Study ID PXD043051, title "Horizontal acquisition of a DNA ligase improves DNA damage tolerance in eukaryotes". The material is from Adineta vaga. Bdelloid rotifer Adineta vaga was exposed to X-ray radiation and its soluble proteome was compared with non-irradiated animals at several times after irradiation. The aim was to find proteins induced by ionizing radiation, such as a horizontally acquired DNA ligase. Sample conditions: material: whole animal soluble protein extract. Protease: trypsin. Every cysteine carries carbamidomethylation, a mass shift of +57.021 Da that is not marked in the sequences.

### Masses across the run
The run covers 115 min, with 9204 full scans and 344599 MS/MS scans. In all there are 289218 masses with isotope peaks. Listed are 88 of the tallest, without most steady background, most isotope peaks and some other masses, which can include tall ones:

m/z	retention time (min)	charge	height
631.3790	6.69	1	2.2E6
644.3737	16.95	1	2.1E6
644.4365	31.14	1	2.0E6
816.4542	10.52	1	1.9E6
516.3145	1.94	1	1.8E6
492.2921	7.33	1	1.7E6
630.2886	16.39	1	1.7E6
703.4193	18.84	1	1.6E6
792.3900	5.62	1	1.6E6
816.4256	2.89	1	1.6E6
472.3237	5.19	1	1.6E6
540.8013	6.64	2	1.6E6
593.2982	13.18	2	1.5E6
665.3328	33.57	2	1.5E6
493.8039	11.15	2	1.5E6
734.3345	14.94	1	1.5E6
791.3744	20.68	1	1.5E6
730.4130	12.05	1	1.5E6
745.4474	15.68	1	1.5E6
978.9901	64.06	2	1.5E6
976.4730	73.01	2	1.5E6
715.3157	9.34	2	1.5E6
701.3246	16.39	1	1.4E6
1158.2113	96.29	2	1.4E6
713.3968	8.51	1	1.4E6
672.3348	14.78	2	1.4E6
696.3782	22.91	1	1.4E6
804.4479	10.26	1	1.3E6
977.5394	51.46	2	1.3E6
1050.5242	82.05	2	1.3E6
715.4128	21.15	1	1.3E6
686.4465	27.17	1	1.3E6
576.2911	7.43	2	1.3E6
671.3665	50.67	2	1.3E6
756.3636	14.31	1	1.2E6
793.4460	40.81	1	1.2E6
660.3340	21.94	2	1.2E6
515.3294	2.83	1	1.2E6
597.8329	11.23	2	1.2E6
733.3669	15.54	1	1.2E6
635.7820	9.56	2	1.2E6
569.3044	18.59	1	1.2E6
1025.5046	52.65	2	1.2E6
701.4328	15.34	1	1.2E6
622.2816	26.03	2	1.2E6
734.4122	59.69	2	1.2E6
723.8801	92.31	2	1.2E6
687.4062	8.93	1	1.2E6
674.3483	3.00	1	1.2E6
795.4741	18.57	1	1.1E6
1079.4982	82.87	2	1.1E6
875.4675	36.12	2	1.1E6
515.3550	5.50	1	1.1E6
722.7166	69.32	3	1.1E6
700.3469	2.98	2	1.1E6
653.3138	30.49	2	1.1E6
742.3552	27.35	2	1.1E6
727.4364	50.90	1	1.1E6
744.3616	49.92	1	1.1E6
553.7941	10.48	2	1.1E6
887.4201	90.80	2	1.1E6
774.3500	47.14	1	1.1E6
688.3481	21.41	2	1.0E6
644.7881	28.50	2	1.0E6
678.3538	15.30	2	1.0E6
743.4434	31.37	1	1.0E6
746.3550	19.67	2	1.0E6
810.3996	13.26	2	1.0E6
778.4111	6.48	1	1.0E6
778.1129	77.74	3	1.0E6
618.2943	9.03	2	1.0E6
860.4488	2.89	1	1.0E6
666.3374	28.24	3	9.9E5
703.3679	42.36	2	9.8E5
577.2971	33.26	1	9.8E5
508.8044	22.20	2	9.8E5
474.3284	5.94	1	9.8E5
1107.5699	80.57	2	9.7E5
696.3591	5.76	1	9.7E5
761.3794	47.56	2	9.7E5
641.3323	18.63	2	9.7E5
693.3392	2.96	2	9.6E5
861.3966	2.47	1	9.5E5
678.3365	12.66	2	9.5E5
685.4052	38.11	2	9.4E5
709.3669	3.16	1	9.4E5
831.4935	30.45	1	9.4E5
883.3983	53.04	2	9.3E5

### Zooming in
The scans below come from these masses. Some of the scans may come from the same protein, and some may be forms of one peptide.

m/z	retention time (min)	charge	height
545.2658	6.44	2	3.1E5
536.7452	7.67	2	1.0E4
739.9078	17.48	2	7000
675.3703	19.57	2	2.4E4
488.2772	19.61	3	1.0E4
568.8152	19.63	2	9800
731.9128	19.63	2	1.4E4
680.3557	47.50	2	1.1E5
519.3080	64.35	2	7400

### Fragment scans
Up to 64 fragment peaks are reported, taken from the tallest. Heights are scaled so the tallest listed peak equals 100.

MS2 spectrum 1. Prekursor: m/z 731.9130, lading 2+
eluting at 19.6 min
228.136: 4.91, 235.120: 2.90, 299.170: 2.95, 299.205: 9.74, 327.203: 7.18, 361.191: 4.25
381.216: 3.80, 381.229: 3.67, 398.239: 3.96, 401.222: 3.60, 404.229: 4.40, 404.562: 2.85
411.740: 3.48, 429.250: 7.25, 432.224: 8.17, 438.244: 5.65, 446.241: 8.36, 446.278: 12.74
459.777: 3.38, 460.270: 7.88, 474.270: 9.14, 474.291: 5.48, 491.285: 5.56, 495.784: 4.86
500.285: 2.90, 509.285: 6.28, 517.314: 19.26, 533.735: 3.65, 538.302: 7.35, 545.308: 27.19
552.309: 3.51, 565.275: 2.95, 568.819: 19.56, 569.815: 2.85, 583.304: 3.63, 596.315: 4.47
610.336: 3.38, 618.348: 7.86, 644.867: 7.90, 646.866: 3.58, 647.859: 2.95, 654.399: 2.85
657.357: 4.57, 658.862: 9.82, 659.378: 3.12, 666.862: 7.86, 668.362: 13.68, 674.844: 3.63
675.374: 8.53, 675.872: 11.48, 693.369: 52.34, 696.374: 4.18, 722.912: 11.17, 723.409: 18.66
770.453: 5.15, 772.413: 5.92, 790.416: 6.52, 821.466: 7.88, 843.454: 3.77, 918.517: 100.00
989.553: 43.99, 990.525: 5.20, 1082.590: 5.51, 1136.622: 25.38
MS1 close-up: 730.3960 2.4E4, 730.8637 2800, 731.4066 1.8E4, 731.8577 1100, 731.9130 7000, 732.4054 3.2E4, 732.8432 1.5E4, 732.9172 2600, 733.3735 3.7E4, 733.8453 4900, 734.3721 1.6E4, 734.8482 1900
Proposed sequence: LGGVFAPKPSAGPHK (confident)
Protein: a variant or close relative of 40S ribosomal protein S4 (BJG266_LOCUS19806, A0A815RPL5, Adineta steineri)
Marked peaks: y9 = 918.517, y7 = 693.369, y10 = 989.553, b6 = 545.308, y11 = 1136.622, y11^2 = 568.819, a6 = 517.314, parent-NH3^2 = 723.409, a5 = 446.278, y14^2 M+1 = 675.872, parent-H2O^2 = 722.912, b14^2 = 658.862, b5 = 474.270, y14^2 = 675.374, y8 = 821.466, y12^2 = 618.348, y14-NH3^2 = 666.862, internal-PKPSAG = 538.302, b4 = 327.203, y5 = 509.285, y4 = 438.244, b12 = 1082.590, b8 = 770.453, b3 = 228.136, y6 = 596.315, internal-GGVF = 361.191, y3 = 381.229, y13^2 = 646.866, internal-PH = 235.120

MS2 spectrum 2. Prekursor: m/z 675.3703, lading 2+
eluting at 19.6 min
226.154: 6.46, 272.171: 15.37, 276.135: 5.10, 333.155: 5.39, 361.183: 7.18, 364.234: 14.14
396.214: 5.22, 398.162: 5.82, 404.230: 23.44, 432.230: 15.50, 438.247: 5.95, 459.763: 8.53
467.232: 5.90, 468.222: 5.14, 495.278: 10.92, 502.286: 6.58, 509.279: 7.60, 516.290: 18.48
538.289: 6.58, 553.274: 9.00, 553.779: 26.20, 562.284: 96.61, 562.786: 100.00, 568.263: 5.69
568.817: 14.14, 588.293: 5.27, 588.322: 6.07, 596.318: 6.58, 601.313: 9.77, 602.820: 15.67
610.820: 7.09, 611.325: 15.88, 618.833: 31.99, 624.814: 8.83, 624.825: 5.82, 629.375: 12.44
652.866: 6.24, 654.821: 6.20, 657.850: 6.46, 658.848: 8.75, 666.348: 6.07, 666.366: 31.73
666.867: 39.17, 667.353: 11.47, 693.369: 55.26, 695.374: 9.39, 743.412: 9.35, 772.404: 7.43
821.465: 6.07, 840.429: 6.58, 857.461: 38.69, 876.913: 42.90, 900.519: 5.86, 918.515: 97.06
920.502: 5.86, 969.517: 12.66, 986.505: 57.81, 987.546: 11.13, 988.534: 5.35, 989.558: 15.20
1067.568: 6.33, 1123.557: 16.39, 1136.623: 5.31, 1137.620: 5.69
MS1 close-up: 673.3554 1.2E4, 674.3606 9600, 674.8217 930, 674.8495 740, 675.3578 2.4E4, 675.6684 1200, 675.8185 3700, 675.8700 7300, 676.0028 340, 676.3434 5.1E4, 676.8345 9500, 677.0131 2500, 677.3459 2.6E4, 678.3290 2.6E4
Compared with scan 1, this peptide measures about 113.09 Da lighter. Recurring here: scan 1's y5, y6, y7, y8, y9, y10, y11 and y11^2. Shifted by that mass: scan 1's b5 to 361.183 (b4 here), b6 to 432.230 (b5 here), b12 to 969.517 (b11 here).
Proposed sequence: GGVFAPKPSAGPHK (confident)
Protein: a variant or close relative of 40S ribosomal protein S4 (BJG266_LOCUS19806, A0A815RPL5, Adineta steineri)
Marked peaks: y9 = 918.515, y7 = 693.369, parent-NH3^2 = 666.867, parent-H2O^2 = 666.366, a5 = 404.230, b5 = 432.230, y10 = 989.558, y11^2 = 568.817, b11 = 969.517, y10^2 = 495.278, y9^2 = 459.763, y5 = 509.279, b4 = 361.183, y6 = 596.318, y8 = 821.465, y4 = 438.247, y9-H2O = 900.519, y11 M+1 = 1137.620, y11 = 1136.623

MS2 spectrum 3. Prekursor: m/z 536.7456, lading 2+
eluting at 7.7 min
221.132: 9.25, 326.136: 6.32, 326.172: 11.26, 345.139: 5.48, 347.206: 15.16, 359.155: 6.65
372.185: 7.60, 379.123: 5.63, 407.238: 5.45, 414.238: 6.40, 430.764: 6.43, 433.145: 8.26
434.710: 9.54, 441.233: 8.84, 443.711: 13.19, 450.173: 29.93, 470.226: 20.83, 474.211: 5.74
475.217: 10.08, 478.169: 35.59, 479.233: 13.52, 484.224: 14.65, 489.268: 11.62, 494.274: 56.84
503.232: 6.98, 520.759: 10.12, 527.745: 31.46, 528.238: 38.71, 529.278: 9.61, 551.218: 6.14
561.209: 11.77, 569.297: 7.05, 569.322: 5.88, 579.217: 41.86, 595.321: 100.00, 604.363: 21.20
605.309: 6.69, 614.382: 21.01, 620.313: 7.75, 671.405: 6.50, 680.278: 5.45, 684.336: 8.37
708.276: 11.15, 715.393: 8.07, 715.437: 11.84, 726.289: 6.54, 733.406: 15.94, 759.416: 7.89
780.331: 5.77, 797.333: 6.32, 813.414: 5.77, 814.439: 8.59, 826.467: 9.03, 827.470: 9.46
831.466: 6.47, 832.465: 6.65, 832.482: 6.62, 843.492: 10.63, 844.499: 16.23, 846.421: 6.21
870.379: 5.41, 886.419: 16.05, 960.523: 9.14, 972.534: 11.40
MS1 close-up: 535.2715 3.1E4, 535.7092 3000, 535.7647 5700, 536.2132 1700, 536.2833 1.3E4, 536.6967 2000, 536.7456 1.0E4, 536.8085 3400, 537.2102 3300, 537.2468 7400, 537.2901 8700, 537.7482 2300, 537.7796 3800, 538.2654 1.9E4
Proposed sequence: DAN(-nh3)GHTFATR (leaning)
Protein: a variant or close relative of 40S ribosomal protein S4 (BJG266_LOCUS19806, A0A815RPL5, Adineta steineri), if the peptide is right
Marked peaks: y5 = 595.321, y4 = 494.274, b6 = 579.217, parent-NH3^2 = 528.238, b5 = 478.169, parent-H2O^2 = 527.745, a5 = 450.173, y9-H2O^2 = 470.226, y8 = 886.419, y3 = 347.206, y9^2 = 479.233, y8^2 = 443.711, b6-H2O = 561.209, b7-H2O = 708.276, y8-H2O^2 = 434.710, b7 = 726.289, b8 = 797.333

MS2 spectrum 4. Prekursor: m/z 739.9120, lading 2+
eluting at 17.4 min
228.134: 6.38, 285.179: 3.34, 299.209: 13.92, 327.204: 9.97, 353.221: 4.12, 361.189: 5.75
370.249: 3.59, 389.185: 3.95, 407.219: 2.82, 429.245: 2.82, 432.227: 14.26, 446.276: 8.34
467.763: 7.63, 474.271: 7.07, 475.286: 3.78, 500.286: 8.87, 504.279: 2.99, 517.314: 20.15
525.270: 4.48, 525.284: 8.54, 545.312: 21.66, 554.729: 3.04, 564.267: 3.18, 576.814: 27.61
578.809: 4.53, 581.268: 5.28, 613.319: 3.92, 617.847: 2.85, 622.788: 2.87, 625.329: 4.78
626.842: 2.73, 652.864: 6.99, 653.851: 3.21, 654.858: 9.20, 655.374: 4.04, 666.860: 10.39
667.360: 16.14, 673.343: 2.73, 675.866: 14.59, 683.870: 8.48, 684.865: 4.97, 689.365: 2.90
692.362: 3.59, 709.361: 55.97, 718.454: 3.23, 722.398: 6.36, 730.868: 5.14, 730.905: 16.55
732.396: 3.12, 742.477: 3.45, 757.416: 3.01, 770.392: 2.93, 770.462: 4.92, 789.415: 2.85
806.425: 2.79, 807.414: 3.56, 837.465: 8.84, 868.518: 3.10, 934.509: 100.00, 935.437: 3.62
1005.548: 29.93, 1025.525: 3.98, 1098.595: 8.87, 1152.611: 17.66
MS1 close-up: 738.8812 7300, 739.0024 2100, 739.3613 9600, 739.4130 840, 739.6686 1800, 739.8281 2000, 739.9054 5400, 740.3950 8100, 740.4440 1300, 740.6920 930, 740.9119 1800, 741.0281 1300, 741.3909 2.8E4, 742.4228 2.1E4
Proposed sequence: LGGVFAPKPSSGPHK (confident)
Protein: a variant or close relative of 40S ribosomal protein S4 (BJG266_LOCUS19806, A0A815RPL5, Adineta steineri)
Marked peaks: y9 = 934.509, y7 = 709.361, y10 = 1005.548, y11^2 = 576.814, b6 = 545.312, a6 = 517.314, y11 = 1152.611, parent-H2O^2 = 730.905, b14^2 M+1 = 667.360, a4 = 299.209, b14^2 = 666.860, b4 = 327.204, y13^2 = 654.858, b12 = 1098.595, y8 = 837.465, y5 = 525.284, a5 = 446.276, y9^2 = 467.763, b5 = 474.271, b3 = 228.134, internal-GGVF = 361.189, b8 = 770.462

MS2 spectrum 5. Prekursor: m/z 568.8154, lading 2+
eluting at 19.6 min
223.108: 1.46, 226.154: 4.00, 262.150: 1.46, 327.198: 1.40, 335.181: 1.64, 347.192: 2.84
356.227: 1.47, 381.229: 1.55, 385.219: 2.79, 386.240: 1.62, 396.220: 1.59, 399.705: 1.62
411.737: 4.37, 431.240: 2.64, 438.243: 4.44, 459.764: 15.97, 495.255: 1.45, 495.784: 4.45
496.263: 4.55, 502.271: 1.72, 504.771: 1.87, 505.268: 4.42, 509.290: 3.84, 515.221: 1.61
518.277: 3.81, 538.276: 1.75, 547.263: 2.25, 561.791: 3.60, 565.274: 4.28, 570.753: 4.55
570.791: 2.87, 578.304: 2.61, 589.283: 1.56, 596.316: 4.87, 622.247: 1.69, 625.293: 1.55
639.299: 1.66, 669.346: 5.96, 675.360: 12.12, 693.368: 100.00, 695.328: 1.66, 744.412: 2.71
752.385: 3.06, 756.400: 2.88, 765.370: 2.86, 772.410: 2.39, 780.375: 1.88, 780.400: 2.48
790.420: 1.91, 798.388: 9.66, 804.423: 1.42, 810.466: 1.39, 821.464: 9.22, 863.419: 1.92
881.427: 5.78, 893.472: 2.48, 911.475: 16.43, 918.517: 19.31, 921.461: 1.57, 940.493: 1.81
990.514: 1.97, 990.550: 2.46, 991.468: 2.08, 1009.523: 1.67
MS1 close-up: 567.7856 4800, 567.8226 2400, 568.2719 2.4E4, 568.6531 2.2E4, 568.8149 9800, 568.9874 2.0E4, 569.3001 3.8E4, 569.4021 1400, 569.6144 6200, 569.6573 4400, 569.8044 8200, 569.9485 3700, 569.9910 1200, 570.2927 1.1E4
Against scan 2, the neutral mass is about 213.11 Da lighter. Shared peaks include scan 2's y4, y5, y6, y7, y8, y9 and y9^2. Moved by the same mass: that scan's b11 to 756.400 (b8 here).
Proposed sequence: FAPKPSAGPHK (confident)
Protein: 40S ribosomal protein S4 (BJG266_LOCUS19806, A0A815RPL5, Adineta steineri)
Marked peaks: y7 = 693.368, y9 = 918.517, y9^2 = 459.764, y7-H2O = 675.360, y8 = 821.464, y6 = 596.316, y4 = 438.243, internal-PK = 226.154, y5 = 509.290, b8 = 756.400, y7^2 = 347.192, y6-H2O = 578.304, internal-PSAGPH = 547.263, b10 = 990.514, y3 = 381.229, b5-H2O^2 = 262.150, y8-NH3 = 804.423

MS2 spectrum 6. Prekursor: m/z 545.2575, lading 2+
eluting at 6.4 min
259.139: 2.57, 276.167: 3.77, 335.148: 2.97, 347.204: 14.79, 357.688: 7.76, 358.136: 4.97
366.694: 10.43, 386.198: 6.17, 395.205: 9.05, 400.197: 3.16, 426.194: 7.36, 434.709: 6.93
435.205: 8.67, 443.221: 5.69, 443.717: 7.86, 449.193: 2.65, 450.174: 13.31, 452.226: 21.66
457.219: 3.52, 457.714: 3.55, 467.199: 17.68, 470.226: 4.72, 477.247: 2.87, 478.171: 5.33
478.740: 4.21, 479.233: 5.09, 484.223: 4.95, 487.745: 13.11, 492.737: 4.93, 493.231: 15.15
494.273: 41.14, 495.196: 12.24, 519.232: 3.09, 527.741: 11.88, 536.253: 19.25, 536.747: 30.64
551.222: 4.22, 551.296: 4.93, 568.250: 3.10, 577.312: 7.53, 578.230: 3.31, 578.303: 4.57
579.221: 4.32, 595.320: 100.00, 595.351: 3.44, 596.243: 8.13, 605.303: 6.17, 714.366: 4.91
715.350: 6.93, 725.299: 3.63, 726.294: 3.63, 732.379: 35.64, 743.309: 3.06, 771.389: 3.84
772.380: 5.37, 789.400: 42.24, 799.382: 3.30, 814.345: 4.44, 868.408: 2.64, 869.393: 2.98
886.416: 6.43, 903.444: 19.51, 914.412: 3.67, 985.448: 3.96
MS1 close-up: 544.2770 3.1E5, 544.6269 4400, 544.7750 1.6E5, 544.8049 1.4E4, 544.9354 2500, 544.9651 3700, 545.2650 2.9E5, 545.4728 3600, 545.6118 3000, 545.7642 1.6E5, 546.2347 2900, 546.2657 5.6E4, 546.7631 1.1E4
Proposed sequence: DANGHTFATR (confident)
Protein: a variant or close relative of 40S ribosomal protein S4 (BJG266_LOCUS19806, A0A815RPL5, Adineta steineri)
Marked peaks: y5 = 595.320, y7 = 789.400, y4 = 494.273, y6 = 732.379, parent-NH3^2 = 536.747, y8^2 = 452.226, y8 = 903.444, parent-H2O^2 = 536.253, a5 = 467.199, y3 = 347.204, y9^2 = 487.745, b5 = 495.196, y6^2 = 366.694, y7^2 = 395.205, b6 = 596.243, y8-NH3^2 = 443.717, y6-H2O^2 = 357.688, y5-H2O = 577.312, y6-NH3 = 715.350, y8-NH3 = 886.416, y7-H2O^2 = 386.198, y8-H2O^2 = 443.221, y7-NH3 = 772.380, b5-NH3 = 478.171, y9-NH3^2 = 479.233, b4 = 358.136, y6-H2O = 714.366, b8 = 814.345, b6-NH3 = 579.221, y9-H2O^2 = 478.740, y7-H2O = 771.389, y2 = 276.167, b7-H2O = 725.299, internal-HTFA = 457.219, b6-H2O = 578.230, a6 = 568.250, b7 = 743.309, y4-NH3 = 477.247, b9-H2O^2 = 449.193, y2-NH3 = 259.139

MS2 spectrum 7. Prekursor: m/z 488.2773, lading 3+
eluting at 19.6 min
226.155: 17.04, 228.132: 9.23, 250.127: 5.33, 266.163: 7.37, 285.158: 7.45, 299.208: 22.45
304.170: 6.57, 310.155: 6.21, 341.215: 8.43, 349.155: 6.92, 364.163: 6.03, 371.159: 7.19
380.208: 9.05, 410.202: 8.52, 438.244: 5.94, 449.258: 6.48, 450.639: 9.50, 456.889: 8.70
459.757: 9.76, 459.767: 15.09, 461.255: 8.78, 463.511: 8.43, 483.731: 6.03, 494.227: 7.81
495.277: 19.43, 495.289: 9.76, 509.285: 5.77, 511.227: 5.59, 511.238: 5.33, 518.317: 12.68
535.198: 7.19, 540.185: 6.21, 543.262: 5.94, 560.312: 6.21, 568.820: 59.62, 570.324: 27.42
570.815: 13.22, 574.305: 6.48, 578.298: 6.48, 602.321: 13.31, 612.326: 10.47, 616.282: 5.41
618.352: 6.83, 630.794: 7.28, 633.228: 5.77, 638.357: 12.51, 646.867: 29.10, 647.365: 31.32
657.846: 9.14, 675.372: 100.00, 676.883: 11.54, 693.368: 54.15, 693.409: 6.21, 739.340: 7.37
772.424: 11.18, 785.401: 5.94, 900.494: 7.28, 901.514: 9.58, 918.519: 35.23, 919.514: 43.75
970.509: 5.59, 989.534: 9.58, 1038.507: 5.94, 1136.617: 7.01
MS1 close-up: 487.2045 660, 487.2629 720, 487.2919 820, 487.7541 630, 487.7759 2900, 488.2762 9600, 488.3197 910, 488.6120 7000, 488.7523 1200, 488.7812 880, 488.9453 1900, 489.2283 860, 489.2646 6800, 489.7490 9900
The same neutral mass as scan 1, in a different charge state and at about the same time. The peaks in common include scan 1's y7, y9, y10, y11, y11^2, y12^2, y13^2 and y14^2.
Proposed sequence: LGGVFAPKPSAGPHK (confident)
Protein: a variant or close relative of 40S ribosomal protein S4 (BJG266_LOCUS19806, A0A815RPL5, Adineta steineri)
Marked peaks: y14^2 = 675.372, y11^2 = 568.820, y7 = 693.368, y9 = 918.519, y13^2 M+1 = 647.365, y13^2 = 646.867, y10^2 = 495.277, internal-PK = 226.155, y13-NH3^2 = 638.357, y9^2 = 459.757, y10 = 989.534, b3 = 228.132, internal-PSAGP = 410.202, y2-H2O = 266.163, y9-H2O = 900.494, y11 = 1136.617, y12^2 = 618.352, y6-H2O = 578.298, y11-NH3^2 = 560.312, y4 = 438.244, y5 = 509.285

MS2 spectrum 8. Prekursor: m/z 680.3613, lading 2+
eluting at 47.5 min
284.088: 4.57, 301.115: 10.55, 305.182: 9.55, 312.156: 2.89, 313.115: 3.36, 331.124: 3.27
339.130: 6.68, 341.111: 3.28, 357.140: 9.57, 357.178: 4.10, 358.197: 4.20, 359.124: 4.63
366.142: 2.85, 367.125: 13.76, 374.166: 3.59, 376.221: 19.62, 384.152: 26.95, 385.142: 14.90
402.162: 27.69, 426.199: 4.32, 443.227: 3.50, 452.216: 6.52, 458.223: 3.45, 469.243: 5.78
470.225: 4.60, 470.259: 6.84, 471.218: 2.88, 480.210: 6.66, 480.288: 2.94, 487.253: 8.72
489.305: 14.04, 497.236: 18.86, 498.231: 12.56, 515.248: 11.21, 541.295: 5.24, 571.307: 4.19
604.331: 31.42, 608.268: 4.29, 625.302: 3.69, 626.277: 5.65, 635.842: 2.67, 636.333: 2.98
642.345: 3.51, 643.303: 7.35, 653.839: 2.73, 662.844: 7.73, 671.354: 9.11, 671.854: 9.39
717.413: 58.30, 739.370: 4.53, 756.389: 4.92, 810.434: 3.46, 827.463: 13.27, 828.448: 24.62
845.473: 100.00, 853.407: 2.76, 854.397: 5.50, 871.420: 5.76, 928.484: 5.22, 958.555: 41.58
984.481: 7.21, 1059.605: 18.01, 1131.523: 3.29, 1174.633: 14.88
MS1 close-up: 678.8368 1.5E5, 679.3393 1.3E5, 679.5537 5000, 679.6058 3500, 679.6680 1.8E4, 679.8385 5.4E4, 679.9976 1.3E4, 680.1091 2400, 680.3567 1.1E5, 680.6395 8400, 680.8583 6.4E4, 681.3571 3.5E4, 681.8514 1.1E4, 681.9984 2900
Proposed sequence: ANDTIQLDIATGK (confident)
Protein: a variant or close relative of 40S ribosomal protein S4 (BJG266_LOCUS19806, A0A815RPL5, Adineta steineri)
Marked peaks: y8 = 845.473, y7 = 717.413, y9 = 958.555, y6 = 604.331, b4 = 402.162, b4-H2O = 384.152, y8-NH3 = 828.448, y4 = 376.221, b5-H2O = 497.236, y10 = 1059.605, b4-NH3 = 385.142, y11 = 1174.633, y5 = 489.305, y8-H2O = 827.463, b5 = 515.248, b3 = 301.115, y3 = 305.182, parent-NH3^2 = 671.854, parent-H2O^2 = 671.354, a5 = 487.253, b6 = 643.303, internal-IQLD = 470.259, b8 = 871.420, b6-NH3 = 626.277, b8-NH3 = 854.397, b7 = 756.389, b3-NH3 = 284.088, b7-NH3 = 739.370, internal-QLD = 357.178, b6-H2O = 625.302, a4 = 374.166, internal-DTIQ = 458.223, internal-NDT-H2O = 313.115, internal-NDT = 331.124, y12-NH3^2 = 636.333, b8-H2O = 853.407, y12-H2O^2 = 635.842

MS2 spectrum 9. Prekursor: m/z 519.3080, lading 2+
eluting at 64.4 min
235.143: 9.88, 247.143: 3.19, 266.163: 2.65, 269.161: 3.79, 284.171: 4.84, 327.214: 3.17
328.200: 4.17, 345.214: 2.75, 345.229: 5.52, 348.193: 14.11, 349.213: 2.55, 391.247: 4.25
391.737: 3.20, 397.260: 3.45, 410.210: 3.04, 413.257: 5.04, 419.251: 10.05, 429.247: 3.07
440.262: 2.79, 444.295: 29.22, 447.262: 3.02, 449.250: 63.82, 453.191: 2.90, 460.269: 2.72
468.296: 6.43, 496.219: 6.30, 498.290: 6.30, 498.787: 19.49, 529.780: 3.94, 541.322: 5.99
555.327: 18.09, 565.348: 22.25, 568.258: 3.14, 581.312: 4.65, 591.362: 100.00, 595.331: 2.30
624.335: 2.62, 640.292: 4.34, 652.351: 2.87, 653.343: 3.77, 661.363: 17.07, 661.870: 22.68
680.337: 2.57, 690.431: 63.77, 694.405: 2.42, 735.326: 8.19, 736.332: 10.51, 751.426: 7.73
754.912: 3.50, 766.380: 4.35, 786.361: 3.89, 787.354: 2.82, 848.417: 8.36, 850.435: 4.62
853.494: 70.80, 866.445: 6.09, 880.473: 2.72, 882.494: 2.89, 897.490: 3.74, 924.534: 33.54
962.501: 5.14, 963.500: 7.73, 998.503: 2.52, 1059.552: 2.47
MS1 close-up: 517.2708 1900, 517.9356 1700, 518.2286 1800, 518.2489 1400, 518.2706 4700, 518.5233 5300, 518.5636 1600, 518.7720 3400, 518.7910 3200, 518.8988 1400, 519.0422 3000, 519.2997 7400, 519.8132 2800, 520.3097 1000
Proposed sequence: LAYVFVIGR (confident)
Protein: a variant or close relative of 40S ribosomal protein S4 (BJG266_LOCUS19806, A0A815RPL5, Adineta steineri)
Marked peaks: y5 = 591.362, y7 = 853.494, y6 = 690.431, y8 = 924.534, y4 = 444.295, b3 = 348.193, y3 = 345.229, y3-NH3 = 328.200, internal-VF = 247.143, y3-H2O = 327.214, b4-H2O = 429.247, internal-YVF = 410.210, b4 = 447.262
Likely also present: TRRPSLADVIPDWPALHK, charge 4, m/z 518.79; its peaks: y2 = 284.171, y3 = 397.260, y4 = 468.296, y5 = 565.348, y6 = 751.426, b8 = 897.490

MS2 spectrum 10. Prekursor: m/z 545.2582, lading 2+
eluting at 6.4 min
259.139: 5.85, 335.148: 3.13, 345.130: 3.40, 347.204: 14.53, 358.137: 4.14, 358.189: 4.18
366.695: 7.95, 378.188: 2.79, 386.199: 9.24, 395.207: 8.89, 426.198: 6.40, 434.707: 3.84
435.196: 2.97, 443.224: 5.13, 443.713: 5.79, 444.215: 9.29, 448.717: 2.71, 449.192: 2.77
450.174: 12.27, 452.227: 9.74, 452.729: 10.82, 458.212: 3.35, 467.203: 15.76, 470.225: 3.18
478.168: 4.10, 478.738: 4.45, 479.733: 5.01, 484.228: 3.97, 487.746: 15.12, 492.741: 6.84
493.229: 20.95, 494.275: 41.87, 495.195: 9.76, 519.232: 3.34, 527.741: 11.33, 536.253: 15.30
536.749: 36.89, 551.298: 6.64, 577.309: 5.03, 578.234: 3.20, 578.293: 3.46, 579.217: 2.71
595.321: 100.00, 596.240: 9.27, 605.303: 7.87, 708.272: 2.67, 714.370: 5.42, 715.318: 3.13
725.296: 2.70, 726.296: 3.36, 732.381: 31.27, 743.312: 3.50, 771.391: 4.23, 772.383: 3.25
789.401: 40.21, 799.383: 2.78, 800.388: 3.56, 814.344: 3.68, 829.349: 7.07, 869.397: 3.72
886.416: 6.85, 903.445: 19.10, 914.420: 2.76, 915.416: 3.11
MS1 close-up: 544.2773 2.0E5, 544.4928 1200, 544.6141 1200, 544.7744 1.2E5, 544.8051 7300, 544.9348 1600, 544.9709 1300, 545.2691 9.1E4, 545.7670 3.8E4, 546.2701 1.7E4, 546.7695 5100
The same precursor as scan 6 and at about the same time. Recurring here: that scan's y5, y6, y6^2, y7, y7^2, y8, y8^2 and y9^2.
Proposed sequence: DANGHTFATR (confident)
Protein: a variant or close relative of 40S ribosomal protein S4 (BJG266_LOCUS19806, A0A815RPL5, Adineta steineri)
Marked peaks: y5 = 595.321, y4 = 494.275, y7 = 789.401, parent-NH3^2 = 536.749, y6 = 732.381, y8 = 903.445, a5 = 467.203, parent-H2O^2 = 536.253, y9^2 = 487.746, y3 = 347.204, y8^2 M+1 = 452.729, b5 = 495.195, y8^2 = 452.227, b6 = 596.240, y7-H2O^2 = 386.199, y7^2 = 395.207, y6^2 = 366.695, y8-NH3 = 886.416, y2-NH3 = 259.139, y8-NH3^2 = 443.713, y6-H2O = 714.370, y8-H2O^2 = 443.224, y5-H2O = 577.309, y9-H2O^2 = 478.738, y7-H2O = 771.391, b4 = 358.137, b5-NH3 = 478.168, b8 = 814.344, b7 = 743.312, y5-NH3 = 578.293, b7-NH3 = 726.296, y7-NH3 = 772.383, b6-H2O = 578.234, a7 = 715.318, b9-H2O^2 = 449.192, b6-NH3 = 579.217, b7-H2O = 725.296

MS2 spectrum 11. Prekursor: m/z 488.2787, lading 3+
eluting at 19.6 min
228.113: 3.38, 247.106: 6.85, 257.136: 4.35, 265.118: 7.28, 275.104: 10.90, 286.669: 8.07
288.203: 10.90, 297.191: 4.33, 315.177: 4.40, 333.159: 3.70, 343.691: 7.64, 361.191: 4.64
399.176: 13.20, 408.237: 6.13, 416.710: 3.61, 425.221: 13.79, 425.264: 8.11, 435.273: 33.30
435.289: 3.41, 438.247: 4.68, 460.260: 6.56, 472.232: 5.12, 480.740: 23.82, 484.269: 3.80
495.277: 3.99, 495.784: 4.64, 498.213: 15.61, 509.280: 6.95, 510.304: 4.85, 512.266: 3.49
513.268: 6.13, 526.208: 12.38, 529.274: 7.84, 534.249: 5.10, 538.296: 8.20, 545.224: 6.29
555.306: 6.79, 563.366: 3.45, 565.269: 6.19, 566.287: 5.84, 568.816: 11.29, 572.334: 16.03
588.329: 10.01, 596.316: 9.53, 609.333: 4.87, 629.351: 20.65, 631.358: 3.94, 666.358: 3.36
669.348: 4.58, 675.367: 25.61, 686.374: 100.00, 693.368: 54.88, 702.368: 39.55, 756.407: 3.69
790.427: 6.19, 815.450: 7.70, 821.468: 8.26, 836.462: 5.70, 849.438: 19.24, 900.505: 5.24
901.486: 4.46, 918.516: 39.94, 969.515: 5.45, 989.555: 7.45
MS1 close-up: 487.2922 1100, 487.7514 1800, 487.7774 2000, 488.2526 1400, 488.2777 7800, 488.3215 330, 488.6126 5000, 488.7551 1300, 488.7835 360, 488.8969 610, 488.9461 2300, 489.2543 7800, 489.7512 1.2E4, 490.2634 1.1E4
Same neutral mass as scan 1, in a different charge state and at about the same time. The peaks in common include that scan's y5, y6, y7, y8, y9, y10, y11^2 and y14^2.
Proposed sequence: LGGVFAPKPSAGPHK (confident)
Protein: a variant or close relative of 40S ribosomal protein S4 (BJG266_LOCUS19806, A0A815RPL5, Adineta steineri)
Marked peaks: y7 = 693.368, y9 = 918.516, y14^2 = 675.367, y11^2 = 568.816, y6 = 596.316, y8 = 821.468, internal-PKPSAG = 538.296, y10 = 989.555, y5 = 509.280, y9-H2O = 900.505, y4 = 438.247, y9-NH3 = 901.486, internal-APK = 297.191, y10^2 = 495.277, y14-H2O^2 = 666.358

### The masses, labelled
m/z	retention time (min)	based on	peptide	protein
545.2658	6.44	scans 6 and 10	DANGHTFATR	a variant or close relative of 40S ribosomal protein S4 (A0A815RPL5)
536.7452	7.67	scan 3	DAN(-nh3)GHTFATR (uncertain)	a variant or close relative of 40S ribosomal protein S4 (A0A815RPL5), if the peptide is right
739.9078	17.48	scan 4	LGGVFAPKPSSGPHK	a variant or close relative of 40S ribosomal protein S4 (A0A815RPL5)
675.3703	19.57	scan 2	GGVFAPKPSAGPHK	a variant or close relative of 40S ribosomal protein S4 (A0A815RPL5)
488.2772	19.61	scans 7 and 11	LGGVFAPKPSAGPHK	a variant or close relative of 40S ribosomal protein S4 (A0A815RPL5)
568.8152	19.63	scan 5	FAPKPSAGPHK	40S ribosomal protein S4 (A0A815RPL5)
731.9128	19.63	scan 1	LGGVFAPKPSAGPHK	a variant or close relative of 40S ribosomal protein S4 (A0A815RPL5)
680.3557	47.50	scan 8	ANDTIQLDIATGK	a variant or close relative of 40S ribosomal protein S4 (A0A815RPL5)
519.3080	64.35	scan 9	LAYVFVIGR	a variant or close relative of 40S ribosomal protein S4 (A0A815RPL5)

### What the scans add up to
- Scans 1, 2, 4, 5, 6, 7, 8, 9, 10 and 11: 7 peptides of 40S ribosomal protein S4 (BJG266_LOCUS19806, A0A815RPL5, Adineta steineri) or of its close relatives. Scan 3 may belong here too.